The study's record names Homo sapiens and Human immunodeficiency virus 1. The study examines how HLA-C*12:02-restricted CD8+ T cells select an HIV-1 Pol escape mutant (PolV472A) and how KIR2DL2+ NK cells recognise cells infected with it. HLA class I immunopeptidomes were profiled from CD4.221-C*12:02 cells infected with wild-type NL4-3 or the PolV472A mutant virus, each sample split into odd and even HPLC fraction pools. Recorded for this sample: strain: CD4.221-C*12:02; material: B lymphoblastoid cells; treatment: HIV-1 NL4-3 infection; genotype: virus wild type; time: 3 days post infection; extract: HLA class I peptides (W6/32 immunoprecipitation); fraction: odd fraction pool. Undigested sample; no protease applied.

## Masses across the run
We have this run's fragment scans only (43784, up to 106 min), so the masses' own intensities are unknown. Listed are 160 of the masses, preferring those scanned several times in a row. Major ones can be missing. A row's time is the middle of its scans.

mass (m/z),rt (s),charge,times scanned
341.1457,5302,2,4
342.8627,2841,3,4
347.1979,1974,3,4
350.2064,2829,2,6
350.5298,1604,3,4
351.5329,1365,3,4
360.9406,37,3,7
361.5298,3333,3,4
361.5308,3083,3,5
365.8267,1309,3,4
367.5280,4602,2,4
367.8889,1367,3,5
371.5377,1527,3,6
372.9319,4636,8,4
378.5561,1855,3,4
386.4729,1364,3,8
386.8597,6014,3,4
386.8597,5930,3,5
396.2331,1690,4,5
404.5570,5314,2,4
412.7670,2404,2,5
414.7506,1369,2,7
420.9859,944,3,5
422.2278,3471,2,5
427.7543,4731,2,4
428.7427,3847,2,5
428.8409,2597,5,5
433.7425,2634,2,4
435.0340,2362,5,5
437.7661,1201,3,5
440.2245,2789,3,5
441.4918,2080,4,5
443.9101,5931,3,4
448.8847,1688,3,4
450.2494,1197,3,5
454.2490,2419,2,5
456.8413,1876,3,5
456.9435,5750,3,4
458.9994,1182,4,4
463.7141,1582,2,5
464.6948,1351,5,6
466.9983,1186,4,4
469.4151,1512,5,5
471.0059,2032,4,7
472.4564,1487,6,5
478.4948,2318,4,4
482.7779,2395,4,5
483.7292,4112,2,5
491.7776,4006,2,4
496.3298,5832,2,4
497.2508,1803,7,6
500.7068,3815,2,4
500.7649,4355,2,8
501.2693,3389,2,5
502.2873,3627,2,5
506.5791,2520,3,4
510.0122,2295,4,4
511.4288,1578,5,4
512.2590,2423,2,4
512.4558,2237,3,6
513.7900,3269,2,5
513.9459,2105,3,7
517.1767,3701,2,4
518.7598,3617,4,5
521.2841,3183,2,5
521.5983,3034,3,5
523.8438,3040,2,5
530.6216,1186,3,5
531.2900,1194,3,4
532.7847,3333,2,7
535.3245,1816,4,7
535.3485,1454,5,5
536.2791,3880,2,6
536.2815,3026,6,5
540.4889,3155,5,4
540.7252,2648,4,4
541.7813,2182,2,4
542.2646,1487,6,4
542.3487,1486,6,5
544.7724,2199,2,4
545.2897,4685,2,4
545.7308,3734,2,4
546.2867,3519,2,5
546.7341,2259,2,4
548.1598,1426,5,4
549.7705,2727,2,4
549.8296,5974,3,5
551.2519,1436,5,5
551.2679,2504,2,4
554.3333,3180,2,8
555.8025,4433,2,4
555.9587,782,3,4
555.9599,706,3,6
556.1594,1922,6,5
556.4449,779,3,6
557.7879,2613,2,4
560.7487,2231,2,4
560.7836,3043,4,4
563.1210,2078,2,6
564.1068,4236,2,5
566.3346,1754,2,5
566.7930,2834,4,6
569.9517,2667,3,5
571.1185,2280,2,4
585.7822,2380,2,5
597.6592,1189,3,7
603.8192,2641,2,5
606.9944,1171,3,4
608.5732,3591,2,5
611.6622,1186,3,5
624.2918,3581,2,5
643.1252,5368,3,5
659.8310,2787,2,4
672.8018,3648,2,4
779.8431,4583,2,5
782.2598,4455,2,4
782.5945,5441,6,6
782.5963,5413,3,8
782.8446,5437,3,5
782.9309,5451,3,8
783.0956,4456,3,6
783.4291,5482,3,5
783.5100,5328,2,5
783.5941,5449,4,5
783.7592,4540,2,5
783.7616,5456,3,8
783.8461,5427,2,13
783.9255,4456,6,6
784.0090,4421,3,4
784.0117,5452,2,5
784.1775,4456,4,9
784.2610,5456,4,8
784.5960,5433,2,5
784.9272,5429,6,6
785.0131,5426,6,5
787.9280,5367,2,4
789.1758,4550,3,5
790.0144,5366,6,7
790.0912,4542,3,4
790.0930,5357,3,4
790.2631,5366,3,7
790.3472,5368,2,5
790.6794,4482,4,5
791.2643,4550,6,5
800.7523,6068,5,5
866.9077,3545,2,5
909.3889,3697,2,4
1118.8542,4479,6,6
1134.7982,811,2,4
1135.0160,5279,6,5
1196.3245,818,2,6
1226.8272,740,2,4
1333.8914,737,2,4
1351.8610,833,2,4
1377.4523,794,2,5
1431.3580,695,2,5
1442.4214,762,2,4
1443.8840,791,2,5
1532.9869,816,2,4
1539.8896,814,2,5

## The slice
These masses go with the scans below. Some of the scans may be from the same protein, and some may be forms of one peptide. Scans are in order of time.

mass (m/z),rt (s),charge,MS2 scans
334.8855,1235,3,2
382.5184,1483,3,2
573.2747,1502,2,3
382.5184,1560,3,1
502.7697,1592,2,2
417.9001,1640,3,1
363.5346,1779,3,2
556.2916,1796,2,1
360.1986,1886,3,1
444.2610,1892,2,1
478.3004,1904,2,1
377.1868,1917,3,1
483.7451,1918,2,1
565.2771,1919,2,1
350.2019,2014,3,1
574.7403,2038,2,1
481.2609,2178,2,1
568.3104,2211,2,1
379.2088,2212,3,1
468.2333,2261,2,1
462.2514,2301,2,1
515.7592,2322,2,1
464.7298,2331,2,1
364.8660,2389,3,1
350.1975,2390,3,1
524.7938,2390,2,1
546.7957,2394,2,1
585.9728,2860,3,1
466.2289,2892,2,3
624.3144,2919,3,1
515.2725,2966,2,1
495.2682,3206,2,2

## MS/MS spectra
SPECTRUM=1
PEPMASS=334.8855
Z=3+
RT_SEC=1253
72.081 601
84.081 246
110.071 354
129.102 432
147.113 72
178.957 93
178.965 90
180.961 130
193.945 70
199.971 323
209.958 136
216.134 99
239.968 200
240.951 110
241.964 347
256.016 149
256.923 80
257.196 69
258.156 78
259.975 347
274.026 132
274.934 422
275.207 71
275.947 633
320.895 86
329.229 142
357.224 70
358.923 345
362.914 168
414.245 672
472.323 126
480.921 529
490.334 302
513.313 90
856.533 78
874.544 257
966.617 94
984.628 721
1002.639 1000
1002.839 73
Candidate: RTVGVSKKK, probability 99%
Identified fragments:
y1: 147.113
y2: 275.207
y4: 490.334
b2: 258.156
b3: 357.224
b4: 414.245
b5: 513.313
b8: 856.533
y1-H2O: 129.102
y2-H2O: 257.196
y4-H2O: 472.323
a3: 329.229
p: 1002.639
imm V: 72.081
imm K-NH3: 84.081

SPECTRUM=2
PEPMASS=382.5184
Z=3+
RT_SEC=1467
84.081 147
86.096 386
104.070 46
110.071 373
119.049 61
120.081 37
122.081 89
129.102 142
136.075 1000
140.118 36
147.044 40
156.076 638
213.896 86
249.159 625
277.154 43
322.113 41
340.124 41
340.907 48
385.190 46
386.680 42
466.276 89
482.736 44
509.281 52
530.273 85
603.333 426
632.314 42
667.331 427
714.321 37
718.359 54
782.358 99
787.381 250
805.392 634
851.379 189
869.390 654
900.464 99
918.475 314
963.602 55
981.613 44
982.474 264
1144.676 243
Candidate: YISDHM(ox)KVH, probability 99%
Identified fragments:
y1: 156.076
y4: 530.273
y5: 667.331
y6: 782.358
y7: 869.390
y8: 982.474
b2: 277.154
y4-CH4SO: 466.276
y5-CH4SO: 603.333
y6-CH4SO: 718.359
y7-CH4SO: 805.392
y7-H2O: 851.379
y8-CH4SO: 918.475
y8-H2O++: 482.736
a2: 249.159
int SDH-H2O: 322.113
int SDH: 340.124
imm K-NH3: 84.081
imm L/I: 86.096
imm H: 110.071
imm Y: 136.075

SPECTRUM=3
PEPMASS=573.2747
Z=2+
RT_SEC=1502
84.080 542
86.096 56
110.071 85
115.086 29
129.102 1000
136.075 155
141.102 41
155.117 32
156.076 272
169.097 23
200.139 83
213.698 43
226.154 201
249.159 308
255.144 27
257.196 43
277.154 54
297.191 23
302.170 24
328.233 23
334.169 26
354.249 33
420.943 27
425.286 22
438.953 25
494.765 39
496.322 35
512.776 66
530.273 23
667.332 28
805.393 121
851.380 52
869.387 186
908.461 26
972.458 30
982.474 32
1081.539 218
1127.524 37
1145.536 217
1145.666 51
The same neutral mass as scan 2, at another charge. Recurring here: that scan's b2, y1, y4, y5, y7 and y8.
Candidate: YISDHM(ox)KVH, probability 99%
Identified fragments:
y1: 156.076
y2: 255.144
y4: 530.273
y5: 667.332
y5++: 334.169
y7: 869.387
y8: 982.474
b2: 277.154
y5-CH4SO++: 302.170
y7-CH4SO: 805.393
y7-H2O: 851.380
b8-H2O: 972.458
a2: 249.159
p: 1145.536
imm K-NH3: 84.080
imm L/I: 86.096
imm H: 110.071
imm Y: 136.075

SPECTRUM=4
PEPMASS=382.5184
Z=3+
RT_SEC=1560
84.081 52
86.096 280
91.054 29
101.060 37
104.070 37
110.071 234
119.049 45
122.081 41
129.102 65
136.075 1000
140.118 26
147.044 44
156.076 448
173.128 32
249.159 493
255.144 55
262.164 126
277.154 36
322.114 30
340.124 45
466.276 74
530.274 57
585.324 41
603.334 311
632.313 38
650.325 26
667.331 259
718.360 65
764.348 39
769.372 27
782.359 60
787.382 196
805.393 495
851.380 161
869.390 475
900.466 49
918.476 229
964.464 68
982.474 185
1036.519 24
The same precursor as scan 2, but 2 min later. The peaks in common include scan 2's b2, y1, y4, y5, y6, y7 and y8.
Candidate: YISDHM(ox)KVH, probability 99%
Identified fragments:
y1: 156.076
y2: 255.144
y4: 530.274
y5: 667.331
y6: 782.359
y7: 869.390
y8: 982.474
b2: 277.154
y4-CH4SO: 466.276
y5-CH4SO: 603.334
y6-CH4SO: 718.360
y6-H2O: 764.348
y7-CH4SO: 805.393
y7-H2O: 851.380
y8-CH4SO: 918.476
y8-H2O: 964.464
a2: 249.159
int SDH-H2O: 322.114
int SDH: 340.124
imm K-NH3: 84.081
imm L/I: 86.096
imm H: 110.071
imm Y: 136.075

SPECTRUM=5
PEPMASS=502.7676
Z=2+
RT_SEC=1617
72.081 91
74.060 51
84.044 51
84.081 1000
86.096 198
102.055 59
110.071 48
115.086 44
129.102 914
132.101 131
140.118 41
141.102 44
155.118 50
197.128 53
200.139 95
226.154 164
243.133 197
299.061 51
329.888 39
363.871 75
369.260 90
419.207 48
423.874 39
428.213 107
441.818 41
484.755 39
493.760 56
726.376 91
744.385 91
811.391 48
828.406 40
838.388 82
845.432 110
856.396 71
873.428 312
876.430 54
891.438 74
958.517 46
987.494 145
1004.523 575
Candidate: KAKEEGTEL, probability 90% or KESQISAEI, probability 5%
The fragments do not clearly separate these candidates.
Identified fragments (best match):
y1: 132.101
y8: 876.430
b2: 200.139
b7: 744.385
b8: 873.428
y2-H2O: 243.133
b7-H2O: 726.376
b8-NH3: 856.396
b8-H2O++: 428.213
a8: 845.432
p-H2O++: 493.760
p: 1004.523
imm T: 74.060
imm E-H2O: 84.044
imm K-NH3: 84.081
imm L/I: 86.096
imm E: 102.055

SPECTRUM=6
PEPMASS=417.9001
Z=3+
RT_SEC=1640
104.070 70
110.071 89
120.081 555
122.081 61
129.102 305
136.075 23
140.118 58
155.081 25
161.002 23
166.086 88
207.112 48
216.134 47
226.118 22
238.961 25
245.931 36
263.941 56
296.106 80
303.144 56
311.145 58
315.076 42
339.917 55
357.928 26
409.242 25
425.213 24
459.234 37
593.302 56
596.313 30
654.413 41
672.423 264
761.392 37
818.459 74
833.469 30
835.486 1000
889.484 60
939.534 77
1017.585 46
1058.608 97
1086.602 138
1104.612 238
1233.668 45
Candidate: FSKKSSKGVHF, probability 99%
Identified fragments:
y1: 166.086
y2: 303.144
y4: 459.234
y7: 761.392
y8: 889.484
y9: 1017.585
y10: 1104.612
b10: 1086.602
a2: 207.112
a10: 1058.608
imm H: 110.071
imm F: 120.081

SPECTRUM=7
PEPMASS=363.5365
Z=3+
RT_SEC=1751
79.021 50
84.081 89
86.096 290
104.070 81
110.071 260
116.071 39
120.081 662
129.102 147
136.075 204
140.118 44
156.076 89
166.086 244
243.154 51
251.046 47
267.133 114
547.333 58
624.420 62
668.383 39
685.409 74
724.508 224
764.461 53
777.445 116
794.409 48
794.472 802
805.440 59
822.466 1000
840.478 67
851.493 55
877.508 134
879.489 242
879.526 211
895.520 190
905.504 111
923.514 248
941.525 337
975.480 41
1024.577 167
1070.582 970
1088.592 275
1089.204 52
Candidate: SARRTLHTF, probability 75%
Identified fragments:
y1: 166.086
y2: 267.133
b6: 685.409
b7: 822.466
b8: 923.514
b6-NH3: 668.383
b7-NH3: 805.440
b8-H2O: 905.504
a7: 794.472
a8: 895.520
p: 1088.592
imm L/I: 86.096
imm H: 110.071
imm F: 120.081

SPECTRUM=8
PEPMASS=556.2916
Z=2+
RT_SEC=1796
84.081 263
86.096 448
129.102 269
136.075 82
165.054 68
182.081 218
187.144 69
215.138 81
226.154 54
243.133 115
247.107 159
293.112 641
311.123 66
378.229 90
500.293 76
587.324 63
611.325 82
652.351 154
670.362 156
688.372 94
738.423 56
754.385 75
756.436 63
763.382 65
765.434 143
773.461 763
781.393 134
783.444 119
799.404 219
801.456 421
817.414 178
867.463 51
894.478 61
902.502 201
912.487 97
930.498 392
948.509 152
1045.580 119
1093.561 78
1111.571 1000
Candidate: RTKNSTIEY, probability 99%
Identified fragments:
y1: 182.081
y2: 311.123
b4: 500.293
b5: 587.324
b6: 688.372
b7: 801.456
b8: 930.498
y2-H2O: 293.112
b6-H2O: 670.362
b7-H2O: 783.444
b8-H2O: 912.487
a7: 773.461
a8: 902.502
p: 1111.571
imm K-NH3: 84.081
imm L/I: 86.096
imm Y: 136.075

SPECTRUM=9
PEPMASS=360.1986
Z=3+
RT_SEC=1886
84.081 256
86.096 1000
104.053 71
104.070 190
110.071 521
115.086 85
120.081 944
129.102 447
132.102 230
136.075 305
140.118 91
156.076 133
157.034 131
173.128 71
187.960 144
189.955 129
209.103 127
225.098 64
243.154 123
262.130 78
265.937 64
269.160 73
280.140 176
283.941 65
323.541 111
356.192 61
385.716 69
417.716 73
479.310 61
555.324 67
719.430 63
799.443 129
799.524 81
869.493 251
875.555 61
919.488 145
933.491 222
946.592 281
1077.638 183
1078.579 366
Candidate: HAAPFAKSHL, probability 99%
Identified fragments:
y1: 132.102
y2: 269.160
y3: 356.192
y5: 555.324
y7: 799.443
b2: 209.103
b3: 280.140
b3-H2O: 262.130
p: 1078.579
int SH: 225.098
imm K-NH3: 84.081
imm L/I: 86.096
imm H: 110.071
imm F: 120.081

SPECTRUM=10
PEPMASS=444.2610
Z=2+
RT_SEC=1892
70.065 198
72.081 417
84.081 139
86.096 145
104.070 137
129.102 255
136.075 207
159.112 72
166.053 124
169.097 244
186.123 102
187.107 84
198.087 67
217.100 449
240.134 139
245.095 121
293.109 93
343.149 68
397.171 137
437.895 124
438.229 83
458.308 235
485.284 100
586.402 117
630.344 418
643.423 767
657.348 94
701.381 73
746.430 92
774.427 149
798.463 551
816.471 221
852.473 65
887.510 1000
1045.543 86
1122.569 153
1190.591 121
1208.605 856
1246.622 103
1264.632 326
Candidate: unidentified

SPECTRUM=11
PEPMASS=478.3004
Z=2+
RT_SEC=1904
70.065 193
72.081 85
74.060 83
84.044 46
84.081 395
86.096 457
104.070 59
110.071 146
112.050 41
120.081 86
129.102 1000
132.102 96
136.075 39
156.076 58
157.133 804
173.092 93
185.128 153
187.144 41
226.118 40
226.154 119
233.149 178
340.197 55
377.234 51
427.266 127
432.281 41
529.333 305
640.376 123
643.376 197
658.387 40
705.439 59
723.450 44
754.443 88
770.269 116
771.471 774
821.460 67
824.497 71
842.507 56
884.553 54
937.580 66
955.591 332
Candidate: AIKNPKATL, probability 99%
Identified fragments:
y1: 132.102
y2: 233.149
y4: 432.281
y5: 529.333
y6: 643.376
y7: 771.471
y8: 884.553
b2: 185.128
b4: 427.266
b7: 723.450
b8: 824.497
y7-NH3: 754.443
y7-H2O++: 377.234
b7-H2O: 705.439
a2: 157.133
p: 955.591
int AT: 173.092
int PK: 226.154
int KNP: 340.197
imm P: 70.065
imm T: 74.060
imm K-NH3: 84.081
imm L/I: 86.096

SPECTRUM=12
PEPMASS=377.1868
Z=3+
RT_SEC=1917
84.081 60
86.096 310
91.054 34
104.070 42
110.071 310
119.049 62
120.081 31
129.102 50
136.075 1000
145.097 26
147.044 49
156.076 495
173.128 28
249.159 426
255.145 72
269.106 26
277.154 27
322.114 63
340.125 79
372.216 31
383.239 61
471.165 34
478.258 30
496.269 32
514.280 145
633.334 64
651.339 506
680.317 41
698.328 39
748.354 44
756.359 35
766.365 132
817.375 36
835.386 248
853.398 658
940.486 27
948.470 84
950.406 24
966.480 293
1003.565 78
Compared with scan 2, this peptide measures about 15.99 Da lighter. The peaks in common include scan 2's b2 and y1. Moved by the same mass: that scan's y4 to 514.280, y5 to 651.339, y6 to 766.365, y7 to 853.398, y8 to 966.480.
Candidate: YISDHMKVH, probability 99%
Identified fragments:
y1: 156.076
y2: 255.145
y3: 383.239
y4: 514.280
y5: 651.339
y6: 766.365
y7: 853.398
y8: 966.480
b2: 277.154
y4-H2O: 496.269
y6-H2O: 748.354
y7-H2O: 835.386
y8-H2O: 948.470
a2: 249.159
int HM: 269.106
int SDH-H2O: 322.114
int SDH: 340.125
int SDHM: 471.165
imm K-NH3: 84.081
imm L/I: 86.096
imm H: 110.071
imm Y: 136.075

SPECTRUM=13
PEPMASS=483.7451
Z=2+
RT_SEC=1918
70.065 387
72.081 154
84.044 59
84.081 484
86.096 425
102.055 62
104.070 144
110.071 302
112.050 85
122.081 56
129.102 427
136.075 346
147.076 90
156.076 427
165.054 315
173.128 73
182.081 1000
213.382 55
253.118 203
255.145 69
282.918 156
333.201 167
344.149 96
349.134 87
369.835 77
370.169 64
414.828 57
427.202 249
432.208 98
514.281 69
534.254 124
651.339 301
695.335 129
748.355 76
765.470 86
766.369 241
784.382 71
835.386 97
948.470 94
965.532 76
Relative to scan 12, the neutral mass is about 163.06 Da lighter. Recurring here: scan 12's y1, y2, y4, y5 and y6.
Candidate: ISDHMKVH, probability 99%
Identified fragments:
y1: 156.076
y2: 255.145
y4: 514.281
y5: 651.339
y6: 766.369
y7++: 427.202
y6-H2O: 748.355
y7-H2O: 835.386
a2: 173.128
imm V: 72.081
imm K-NH3: 84.081
imm L/I: 86.096
imm H: 110.071

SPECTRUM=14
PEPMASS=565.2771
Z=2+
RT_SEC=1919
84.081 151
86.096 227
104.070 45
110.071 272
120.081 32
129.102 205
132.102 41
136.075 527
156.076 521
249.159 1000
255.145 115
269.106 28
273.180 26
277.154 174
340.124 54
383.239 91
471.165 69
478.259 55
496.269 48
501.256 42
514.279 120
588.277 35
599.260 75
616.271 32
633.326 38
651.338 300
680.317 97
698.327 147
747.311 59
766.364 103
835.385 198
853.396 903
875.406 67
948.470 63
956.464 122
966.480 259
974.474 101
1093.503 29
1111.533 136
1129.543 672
The same neutral mass as scan 12, at another charge and at about the same time. The peaks in common include that scan's y1, y2, y3, y4, y5, y6, y7 and y8.
Candidate: YISDHMKVH, probability 99%
Identified fragments:
y1: 156.076
y2: 255.145
y3: 383.239
y4: 514.279
y5: 651.338
y6: 766.364
y7: 853.396
y8: 966.480
b2: 277.154
b5: 616.271
b6: 747.311
b7: 875.406
b8: 974.474
y4-H2O: 496.269
y7-H2O: 835.385
y8-H2O: 948.470
b8-H2O: 956.464
a2: 249.159
a5: 588.277
p: 1129.543
int HM: 269.106
int SDH: 340.124
int SDHM: 471.165
imm K-NH3: 84.081
imm L/I: 86.096
imm H: 110.071
imm Y: 136.075

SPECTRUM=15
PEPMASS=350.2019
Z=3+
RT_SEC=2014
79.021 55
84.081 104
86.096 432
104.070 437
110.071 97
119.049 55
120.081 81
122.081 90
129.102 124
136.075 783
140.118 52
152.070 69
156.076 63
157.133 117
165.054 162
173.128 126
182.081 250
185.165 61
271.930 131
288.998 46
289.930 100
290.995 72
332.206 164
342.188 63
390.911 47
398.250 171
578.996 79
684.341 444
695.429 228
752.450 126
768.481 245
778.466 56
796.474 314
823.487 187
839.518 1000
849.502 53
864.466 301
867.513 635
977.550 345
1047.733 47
Candidate: AIRTPRTAY, probability 99%
Identified fragments:
y1: 182.081
y7: 864.466
y8: 977.550
b6: 695.429
b7: 796.474
b8: 867.513
b7-H2O: 778.466
b8-H2O: 849.502
a2: 157.133
a7: 768.481
a8: 839.518
imm L/I: 86.096
imm Y: 136.075

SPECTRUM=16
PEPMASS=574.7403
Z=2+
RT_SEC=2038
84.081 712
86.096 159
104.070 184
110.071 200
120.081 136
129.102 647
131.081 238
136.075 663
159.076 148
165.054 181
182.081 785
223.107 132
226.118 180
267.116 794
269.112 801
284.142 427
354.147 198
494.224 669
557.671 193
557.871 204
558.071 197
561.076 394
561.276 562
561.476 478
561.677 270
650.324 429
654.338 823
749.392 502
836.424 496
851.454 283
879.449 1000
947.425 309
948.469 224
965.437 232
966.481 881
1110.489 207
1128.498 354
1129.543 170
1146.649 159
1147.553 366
Candidate: SAYERSM(ox)MSA, probability 20% or SAYERSMM(ox)SA, probability 15%
The site of the modification is ambiguous.
Identified fragments (best match):
b2: 159.076
a2: 131.081
imm Y: 136.075

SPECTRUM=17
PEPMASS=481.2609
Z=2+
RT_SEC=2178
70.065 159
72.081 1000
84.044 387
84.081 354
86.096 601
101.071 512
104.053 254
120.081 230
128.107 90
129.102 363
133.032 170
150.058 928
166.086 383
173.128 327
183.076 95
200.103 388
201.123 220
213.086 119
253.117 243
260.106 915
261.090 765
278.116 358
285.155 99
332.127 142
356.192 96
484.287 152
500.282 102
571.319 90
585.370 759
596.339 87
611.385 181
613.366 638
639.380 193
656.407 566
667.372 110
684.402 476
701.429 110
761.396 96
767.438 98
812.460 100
Candidate: VTKGNIAQM, probability 98%
Identified fragments:
y1: 150.058
y2: 278.116
y7: 761.396
b2: 201.123
b5: 500.282
b6: 613.366
b7: 684.402
b8: 812.460
y2-H2O: 260.106
y2-NH3: 261.090
y3-NH3: 332.127
b6-NH3: 596.339
b7-NH3: 667.372
a2: 173.128
a6: 585.370
a7: 656.407
int AQ: 200.103
int GNI: 285.155
int GNIA: 356.192
imm V: 72.081
imm Q-NH3: 84.044
imm K-NH3: 84.081
imm L/I: 86.096
imm Q: 101.071
imm M: 104.053

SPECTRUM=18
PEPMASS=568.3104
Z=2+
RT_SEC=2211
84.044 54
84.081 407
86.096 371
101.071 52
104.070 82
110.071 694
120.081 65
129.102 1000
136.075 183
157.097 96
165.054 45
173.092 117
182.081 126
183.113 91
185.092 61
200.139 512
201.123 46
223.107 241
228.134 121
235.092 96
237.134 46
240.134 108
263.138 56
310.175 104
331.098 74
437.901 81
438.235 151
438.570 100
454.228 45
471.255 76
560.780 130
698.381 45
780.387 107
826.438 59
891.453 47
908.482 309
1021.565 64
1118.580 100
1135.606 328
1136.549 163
Candidate: NLKDLNQKY, probability 99%
Identified fragments:
y1: 182.081
y2: 310.175
y3: 438.235
y6: 780.387
y7: 908.482
y8: 1021.565
b2: 228.134
b4: 471.255
b6: 698.381
b7: 826.438
y7-NH3: 891.453
b4-NH3: 454.228
a2: 200.139
p: 1135.606
imm Q-NH3: 84.044
imm K-NH3: 84.081
imm L/I: 86.096
imm Q: 101.071
imm Y: 136.075

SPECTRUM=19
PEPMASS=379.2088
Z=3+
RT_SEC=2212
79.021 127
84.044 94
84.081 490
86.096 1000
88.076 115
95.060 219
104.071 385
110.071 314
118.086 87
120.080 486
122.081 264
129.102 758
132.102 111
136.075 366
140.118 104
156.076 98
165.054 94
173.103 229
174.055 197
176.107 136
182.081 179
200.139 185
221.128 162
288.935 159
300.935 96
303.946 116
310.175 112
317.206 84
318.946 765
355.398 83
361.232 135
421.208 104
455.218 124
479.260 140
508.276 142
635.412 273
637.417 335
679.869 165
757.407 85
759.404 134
Candidate: NLKDLNQKY, probability 90%
Identified fragments:
y1: 182.081
y2: 310.175
y3-NH3: 421.208
a2: 200.139
imm Q-NH3: 84.044
imm K-NH3: 84.081
imm L/I: 86.096
imm Y: 136.075

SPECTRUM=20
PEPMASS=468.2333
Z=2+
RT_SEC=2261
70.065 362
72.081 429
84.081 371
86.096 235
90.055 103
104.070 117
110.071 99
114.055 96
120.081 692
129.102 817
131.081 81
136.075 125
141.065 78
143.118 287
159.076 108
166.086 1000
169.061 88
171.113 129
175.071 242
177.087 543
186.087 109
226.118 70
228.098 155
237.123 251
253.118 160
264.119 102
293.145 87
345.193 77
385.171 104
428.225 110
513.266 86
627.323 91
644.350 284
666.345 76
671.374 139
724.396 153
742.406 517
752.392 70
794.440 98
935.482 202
Candidate: ANKNPFSSA, probability 99%
Identified fragments:
y1: 90.055
y2: 177.087
y3: 264.119
b2: 186.087
b4: 428.225
y2-H2O: 159.076
b2-NH3: 169.061
imm P: 70.065
imm K-NH3: 84.081
imm F: 120.081

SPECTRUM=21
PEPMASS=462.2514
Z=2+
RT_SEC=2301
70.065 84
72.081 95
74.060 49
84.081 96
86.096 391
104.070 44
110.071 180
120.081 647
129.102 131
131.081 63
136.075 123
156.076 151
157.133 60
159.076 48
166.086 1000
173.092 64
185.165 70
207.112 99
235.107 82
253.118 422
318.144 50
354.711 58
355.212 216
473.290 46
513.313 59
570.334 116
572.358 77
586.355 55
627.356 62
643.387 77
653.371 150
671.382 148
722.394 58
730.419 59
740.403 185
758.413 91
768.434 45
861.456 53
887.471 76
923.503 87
Candidate: LARTAGTSF, probability 99%
Identified fragments:
y1: 166.086
y2: 253.118
b5: 513.313
b6: 570.334
b7: 671.382
b8: 758.413
y2-H2O: 235.107
b7-H2O: 653.371
b8-H2O: 740.403
a2: 157.133
a7: 643.387
a8: 730.419
int GT-CO: 131.081
int GT: 159.076
int TA: 173.092
imm T: 74.060
imm L/I: 86.096
imm F: 120.081

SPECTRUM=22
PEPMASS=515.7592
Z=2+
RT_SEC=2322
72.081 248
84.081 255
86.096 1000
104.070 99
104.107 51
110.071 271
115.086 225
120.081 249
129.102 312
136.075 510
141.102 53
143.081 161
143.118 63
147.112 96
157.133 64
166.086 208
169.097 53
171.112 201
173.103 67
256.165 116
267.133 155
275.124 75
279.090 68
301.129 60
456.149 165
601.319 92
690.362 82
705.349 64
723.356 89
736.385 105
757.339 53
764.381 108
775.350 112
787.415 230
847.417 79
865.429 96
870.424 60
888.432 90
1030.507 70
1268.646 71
Candidate: AAIAHHYTF, probability 99%
Identified fragments:
y1: 166.086
y2: 267.133
y6: 775.350
y7: 888.432
b2: 143.081
b3: 256.165
b6: 601.319
b7: 764.381
b8: 865.429
y4-H2O++: 275.124
y6-H2O: 757.339
y7-H2O: 870.424
b8-H2O: 847.417
a2: 115.086
a7: 736.385
p: 1030.507
int HY: 301.129
imm L/I: 86.096
imm H: 110.071
imm F: 120.081
imm Y: 136.075

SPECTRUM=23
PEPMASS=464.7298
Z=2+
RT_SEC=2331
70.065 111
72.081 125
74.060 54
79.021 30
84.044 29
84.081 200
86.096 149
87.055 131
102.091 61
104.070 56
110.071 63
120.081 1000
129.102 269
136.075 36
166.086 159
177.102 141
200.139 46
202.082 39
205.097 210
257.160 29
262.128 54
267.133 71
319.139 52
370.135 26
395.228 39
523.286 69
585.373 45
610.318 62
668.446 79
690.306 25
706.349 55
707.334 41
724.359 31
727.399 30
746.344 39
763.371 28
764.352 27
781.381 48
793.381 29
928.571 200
Candidate: FGNSGAKTF, probability 99%
Identified fragments:
y1: 166.086
y2: 267.133
y3: 395.228
y5: 523.286
y6: 610.318
y7: 724.359
y8: 781.381
b2: 205.097
b3: 319.139
b8: 763.371
y7-H2O: 706.349
y7-NH3: 707.334
y8-NH3: 764.352
b8-NH3: 746.344
a2: 177.102
int AK: 200.139
int NS: 202.082
int GAK: 257.160
imm T: 74.060
imm K-NH3: 84.081
imm N: 87.055
imm F: 120.081

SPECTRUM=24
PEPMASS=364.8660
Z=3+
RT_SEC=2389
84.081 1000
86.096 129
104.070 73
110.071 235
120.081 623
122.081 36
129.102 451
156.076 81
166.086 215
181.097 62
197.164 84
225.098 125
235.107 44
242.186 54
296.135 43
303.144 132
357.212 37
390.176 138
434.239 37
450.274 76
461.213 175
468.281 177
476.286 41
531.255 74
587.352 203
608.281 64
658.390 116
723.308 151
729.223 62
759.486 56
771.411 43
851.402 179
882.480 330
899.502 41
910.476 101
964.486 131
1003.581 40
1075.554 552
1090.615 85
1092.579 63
Candidate: KIKDFASHF, probability 99%
Identified fragments:
y1: 166.086
y2: 303.144
y3: 390.176
y4: 461.213
y5: 608.281
y6: 723.308
y7: 851.402
y8: 964.486
b2: 242.186
b4-NH3: 468.281
b8-NH3: 910.476
p: 1092.579
int ASH: 296.135
int IKD: 357.212
imm K-NH3: 84.081
imm L/I: 86.096
imm H: 110.071
imm F: 120.081

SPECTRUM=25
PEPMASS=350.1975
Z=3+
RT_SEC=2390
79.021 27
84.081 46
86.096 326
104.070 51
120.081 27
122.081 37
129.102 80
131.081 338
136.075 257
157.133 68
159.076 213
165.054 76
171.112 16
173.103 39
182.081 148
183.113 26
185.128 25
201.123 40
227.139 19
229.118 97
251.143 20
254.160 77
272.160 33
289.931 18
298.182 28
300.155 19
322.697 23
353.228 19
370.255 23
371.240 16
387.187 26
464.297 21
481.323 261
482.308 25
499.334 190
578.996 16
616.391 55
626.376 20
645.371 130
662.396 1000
Candidate: SAIDPRVKY, probability 99%
Identified fragments:
y1: 182.081
y5: 662.396
b2: 159.076
b3: 272.160
b4: 387.187
y5-NH3: 645.371
a2: 131.081
int AI-CO: 157.133
int AI: 185.128
int ID-CO: 201.123
int ID: 229.118
int PR: 254.160
int AID: 300.155
int PRV: 353.228
int PRVK: 481.323
imm K-NH3: 84.081
imm L/I: 86.096
imm Y: 136.075

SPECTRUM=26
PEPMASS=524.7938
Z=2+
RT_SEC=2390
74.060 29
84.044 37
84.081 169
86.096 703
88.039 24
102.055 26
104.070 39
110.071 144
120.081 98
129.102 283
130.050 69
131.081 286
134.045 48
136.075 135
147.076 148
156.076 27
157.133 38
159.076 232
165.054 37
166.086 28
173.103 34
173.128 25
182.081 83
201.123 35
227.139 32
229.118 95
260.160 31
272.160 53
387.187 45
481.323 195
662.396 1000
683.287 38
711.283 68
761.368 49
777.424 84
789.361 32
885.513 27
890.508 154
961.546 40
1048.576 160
Same neutral mass as scan 25, at another charge and at about the same time. Shared peaks include that scan's b2, b3, b4, y1 and y5.
Candidate: SAIDPRVKY, probability 99%
Identified fragments:
y1: 182.081
y5: 662.396
y6: 777.424
y7: 890.508
y8: 961.546
b2: 159.076
b3: 272.160
b4: 387.187
a2: 131.081
p: 1048.576
int ID-CO: 201.123
int ID: 229.118
int PRVK: 481.323
imm K-NH3: 84.081
imm L/I: 86.096
imm D: 88.039
imm Y: 136.075

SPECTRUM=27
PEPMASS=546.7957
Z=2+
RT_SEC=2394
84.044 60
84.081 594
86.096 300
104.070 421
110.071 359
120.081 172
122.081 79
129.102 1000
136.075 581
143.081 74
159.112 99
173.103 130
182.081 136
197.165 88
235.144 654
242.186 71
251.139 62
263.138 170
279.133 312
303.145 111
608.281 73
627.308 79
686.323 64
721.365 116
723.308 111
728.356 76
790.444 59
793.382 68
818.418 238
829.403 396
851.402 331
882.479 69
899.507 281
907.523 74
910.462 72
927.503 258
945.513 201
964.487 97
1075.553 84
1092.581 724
The same neutral mass as scan 24, in a different charge state and at about the same time. Shared peaks include that scan's b2, y2, y5, y6, y7 and y8.
Candidate: KIKDFASHF, probability 99%
Identified fragments:
y2: 303.145
y5: 608.281
y6: 723.308
y7: 851.402
y8: 964.487
b2: 242.186
b7: 790.444
b8: 927.503
a8: 899.507
p: 1092.581
imm K-NH3: 84.081
imm L/I: 86.096
imm H: 110.071
imm F: 120.081

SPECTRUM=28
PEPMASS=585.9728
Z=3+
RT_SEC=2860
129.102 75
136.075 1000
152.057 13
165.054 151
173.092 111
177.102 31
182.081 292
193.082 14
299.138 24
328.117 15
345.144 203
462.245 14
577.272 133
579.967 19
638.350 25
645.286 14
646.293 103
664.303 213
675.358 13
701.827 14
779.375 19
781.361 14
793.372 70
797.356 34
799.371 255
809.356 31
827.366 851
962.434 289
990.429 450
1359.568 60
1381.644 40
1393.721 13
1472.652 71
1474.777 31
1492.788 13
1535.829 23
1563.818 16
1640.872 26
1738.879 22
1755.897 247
Candidate: DRQKFSEQVFKVASS, probability 90%
Identified fragments:
y2: 193.082
y6: 638.350
y14: 1640.872
b5: 675.358
b11: 1393.721
b12: 1492.788
b13: 1563.818
b12-H2O: 1474.777
a13: 1535.829
p-H2O+++: 579.967
p: 1755.897

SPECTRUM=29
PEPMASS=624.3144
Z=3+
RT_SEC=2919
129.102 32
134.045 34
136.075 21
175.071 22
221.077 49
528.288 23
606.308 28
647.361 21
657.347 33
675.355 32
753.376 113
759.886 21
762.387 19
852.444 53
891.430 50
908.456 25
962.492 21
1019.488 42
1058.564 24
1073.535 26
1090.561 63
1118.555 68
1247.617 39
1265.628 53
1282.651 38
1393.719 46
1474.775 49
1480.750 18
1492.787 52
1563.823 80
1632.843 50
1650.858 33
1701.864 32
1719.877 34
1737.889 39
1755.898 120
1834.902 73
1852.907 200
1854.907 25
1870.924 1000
Compared with scan 28, this peptide measures about 115.02 Da heavier. Shared peaks include that scan's b5, b11, b12 and b13. Moved by the same mass: scan 28's y6 to 753.376 (y7 here), y14 to 1755.898 (y15 here).
Candidate: DRQKFSEQVFKVASSD, probability 99%
Identified fragments:
y1: 134.045
y2: 221.077
y6: 606.308
y7: 753.376
y8: 852.444
y15: 1755.898
b4: 528.288
b5: 675.355
b6: 762.387
b7: 891.430
b8: 1019.488
b9: 1118.555
b10: 1265.628
b11: 1393.719
b12: 1492.787
b13: 1563.823
b14: 1650.858
b15: 1737.889
y9-H2O: 962.492
b5-H2O: 657.347
b10-H2O: 1247.617
b12-H2O: 1474.775
b14-H2O: 1632.843
b15-H2O: 1719.877
a5: 647.361
a9: 1090.561
p: 1870.924
int SS: 175.071

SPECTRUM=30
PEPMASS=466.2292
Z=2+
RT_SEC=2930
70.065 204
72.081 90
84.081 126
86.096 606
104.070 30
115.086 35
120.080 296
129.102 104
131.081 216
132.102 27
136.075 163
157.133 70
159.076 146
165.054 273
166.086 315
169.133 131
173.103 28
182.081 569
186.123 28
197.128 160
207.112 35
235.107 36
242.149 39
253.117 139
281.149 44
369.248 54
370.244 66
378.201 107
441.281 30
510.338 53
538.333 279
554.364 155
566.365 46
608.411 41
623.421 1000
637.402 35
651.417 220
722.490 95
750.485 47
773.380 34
Candidate: SAGKTSFSF, probability 90%
Identified fragments:
y1: 166.086
y2: 253.117
y7: 773.380
b2: 159.076
y2-H2O: 235.107
a2: 131.081
imm K-NH3: 84.081
imm F: 120.080
Apparently also in the isolation window: IAKAGIPVY [z=2] - y1 182.081, y2 281.149, y3 378.201, b5 441.281, b6 554.364, b7 651.417, b8 750.485

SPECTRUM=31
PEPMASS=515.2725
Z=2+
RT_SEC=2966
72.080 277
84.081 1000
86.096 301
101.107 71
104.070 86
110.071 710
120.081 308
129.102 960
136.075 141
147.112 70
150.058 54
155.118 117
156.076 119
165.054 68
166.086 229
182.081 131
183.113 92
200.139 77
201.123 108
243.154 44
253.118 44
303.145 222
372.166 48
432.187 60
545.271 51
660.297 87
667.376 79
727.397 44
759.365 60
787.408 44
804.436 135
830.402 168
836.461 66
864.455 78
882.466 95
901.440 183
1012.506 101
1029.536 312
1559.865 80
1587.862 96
Candidate: KAAPGPGPSTF, probability 90%
Identified fragments:
y1: 166.086
y8: 759.365
y9: 830.402
y10: 901.440
b2: 200.139
b10: 864.455
b2-NH3: 183.113
a1: 101.107
a10: 836.461
p: 1029.536
imm K-NH3: 84.081
imm F: 120.081

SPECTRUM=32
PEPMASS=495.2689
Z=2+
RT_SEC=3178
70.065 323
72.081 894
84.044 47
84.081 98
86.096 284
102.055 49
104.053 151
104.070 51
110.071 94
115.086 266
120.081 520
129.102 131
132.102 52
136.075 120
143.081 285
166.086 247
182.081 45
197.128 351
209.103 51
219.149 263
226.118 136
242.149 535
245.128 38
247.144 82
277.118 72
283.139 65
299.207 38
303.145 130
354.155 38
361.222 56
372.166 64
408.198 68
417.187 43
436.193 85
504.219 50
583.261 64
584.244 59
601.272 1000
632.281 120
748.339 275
Candidate: KVAPLGEEF, probability 80%
Identified fragments:
y1: 166.086
b3: 299.207
y2-H2O: 277.118
imm P: 70.065
imm V: 72.081
imm E-H2O: 84.044
imm K-NH3: 84.081
imm L/I: 86.096
imm E: 102.055
imm F: 120.081

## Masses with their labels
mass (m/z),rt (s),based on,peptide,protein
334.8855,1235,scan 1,RTVGVSKKK,RPS18
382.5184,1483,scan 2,YISDHM(ox)KVH,MAZ
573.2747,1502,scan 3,YISDHM(ox)KVH,MAZ
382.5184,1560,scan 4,YISDHM(ox)KVH,MAZ
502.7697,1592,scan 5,KAKEEGTEL,PCSK7
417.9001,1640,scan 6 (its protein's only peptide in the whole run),FSKKSSKGVHF,TIPARP (rests on one peptide)
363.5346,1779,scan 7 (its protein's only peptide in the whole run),SARRTLHTF (uncertain),"ABHD4, if the peptide is right (rests on one peptide)"
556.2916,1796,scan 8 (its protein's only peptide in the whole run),RTKNSTIEY,CD86 (rests on one peptide)
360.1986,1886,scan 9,HAAPFAKSHL,NUP214
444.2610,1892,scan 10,not assigned,-
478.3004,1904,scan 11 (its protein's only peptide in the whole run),AIKNPKATL,HYOU1 (rests on one peptide)
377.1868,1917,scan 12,YISDHMKVH,MAZ
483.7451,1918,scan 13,ISDHMKVH,MAZ
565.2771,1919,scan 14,YISDHMKVH,MAZ
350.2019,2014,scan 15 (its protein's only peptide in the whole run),AIRTPRTAY,TTC8 (rests on one peptide)
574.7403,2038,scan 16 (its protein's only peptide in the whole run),SAYERSM(ox)MSA (only a guess),"SON, if the peptide is right (rests on one peptide)"
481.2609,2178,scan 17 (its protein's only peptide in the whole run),VTKGNIAQM,PWP2 (rests on one peptide)
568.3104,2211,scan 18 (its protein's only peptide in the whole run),NLKDLNQKY,BLOC1S2 (rests on one peptide)
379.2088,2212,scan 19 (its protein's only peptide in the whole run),NLKDLNQKY,BLOC1S2 (rests on one peptide)
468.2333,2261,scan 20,ANKNPFSSA,NUP214
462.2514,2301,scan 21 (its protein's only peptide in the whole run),LARTAGTSF,MAPK8 (or a close relative) (rests on one peptide)
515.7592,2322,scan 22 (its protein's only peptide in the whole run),AAIAHHYTF,TMEM184C (rests on one peptide)
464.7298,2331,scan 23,FGNSGAKTF,NUP214
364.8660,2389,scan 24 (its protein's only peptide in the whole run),KIKDFASHF,ZNF280C (rests on one peptide)
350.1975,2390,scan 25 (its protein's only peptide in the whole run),SAIDPRVKY,TUT7 (rests on one peptide)
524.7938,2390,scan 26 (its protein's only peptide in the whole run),SAIDPRVKY,TUT7 (rests on one peptide)
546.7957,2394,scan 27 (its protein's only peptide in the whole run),KIKDFASHF,ZNF280C (rests on one peptide)
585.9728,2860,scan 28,DRQKFSEQVFKVASS,FLOT1
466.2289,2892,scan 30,SAGKTSFSF,NUP214
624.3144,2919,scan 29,DRQKFSEQVFKVASSD,FLOT1
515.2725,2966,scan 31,KAAPGPGPSTF,NUP214
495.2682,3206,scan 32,KVAPLGEEF (uncertain),"APOA1 of Bos taurus, a contaminant, if the peptide is right"

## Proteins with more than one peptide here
- Scans 2, 3, 4, 12, 13 and 14: 2 peptides of Myc-associated zinc finger protein (MAZ, P56270). These scans cover residues 405-413 of its 477 residues.
- Scans 9, 20, 23, 30 and 31: 5 peptides of Nuclear pore complex protein Nup214 (NUP214, P35658). These scans cover residues 510-520, 1031-1040, 1433-1441, 1898-1906 and 1922-1930 of its 2090 residues.
- Scans 28 and 29: 2 peptides of Flotillin-1 (FLOT1, O75955). These scans cover residues 123-138 of its 427 residues.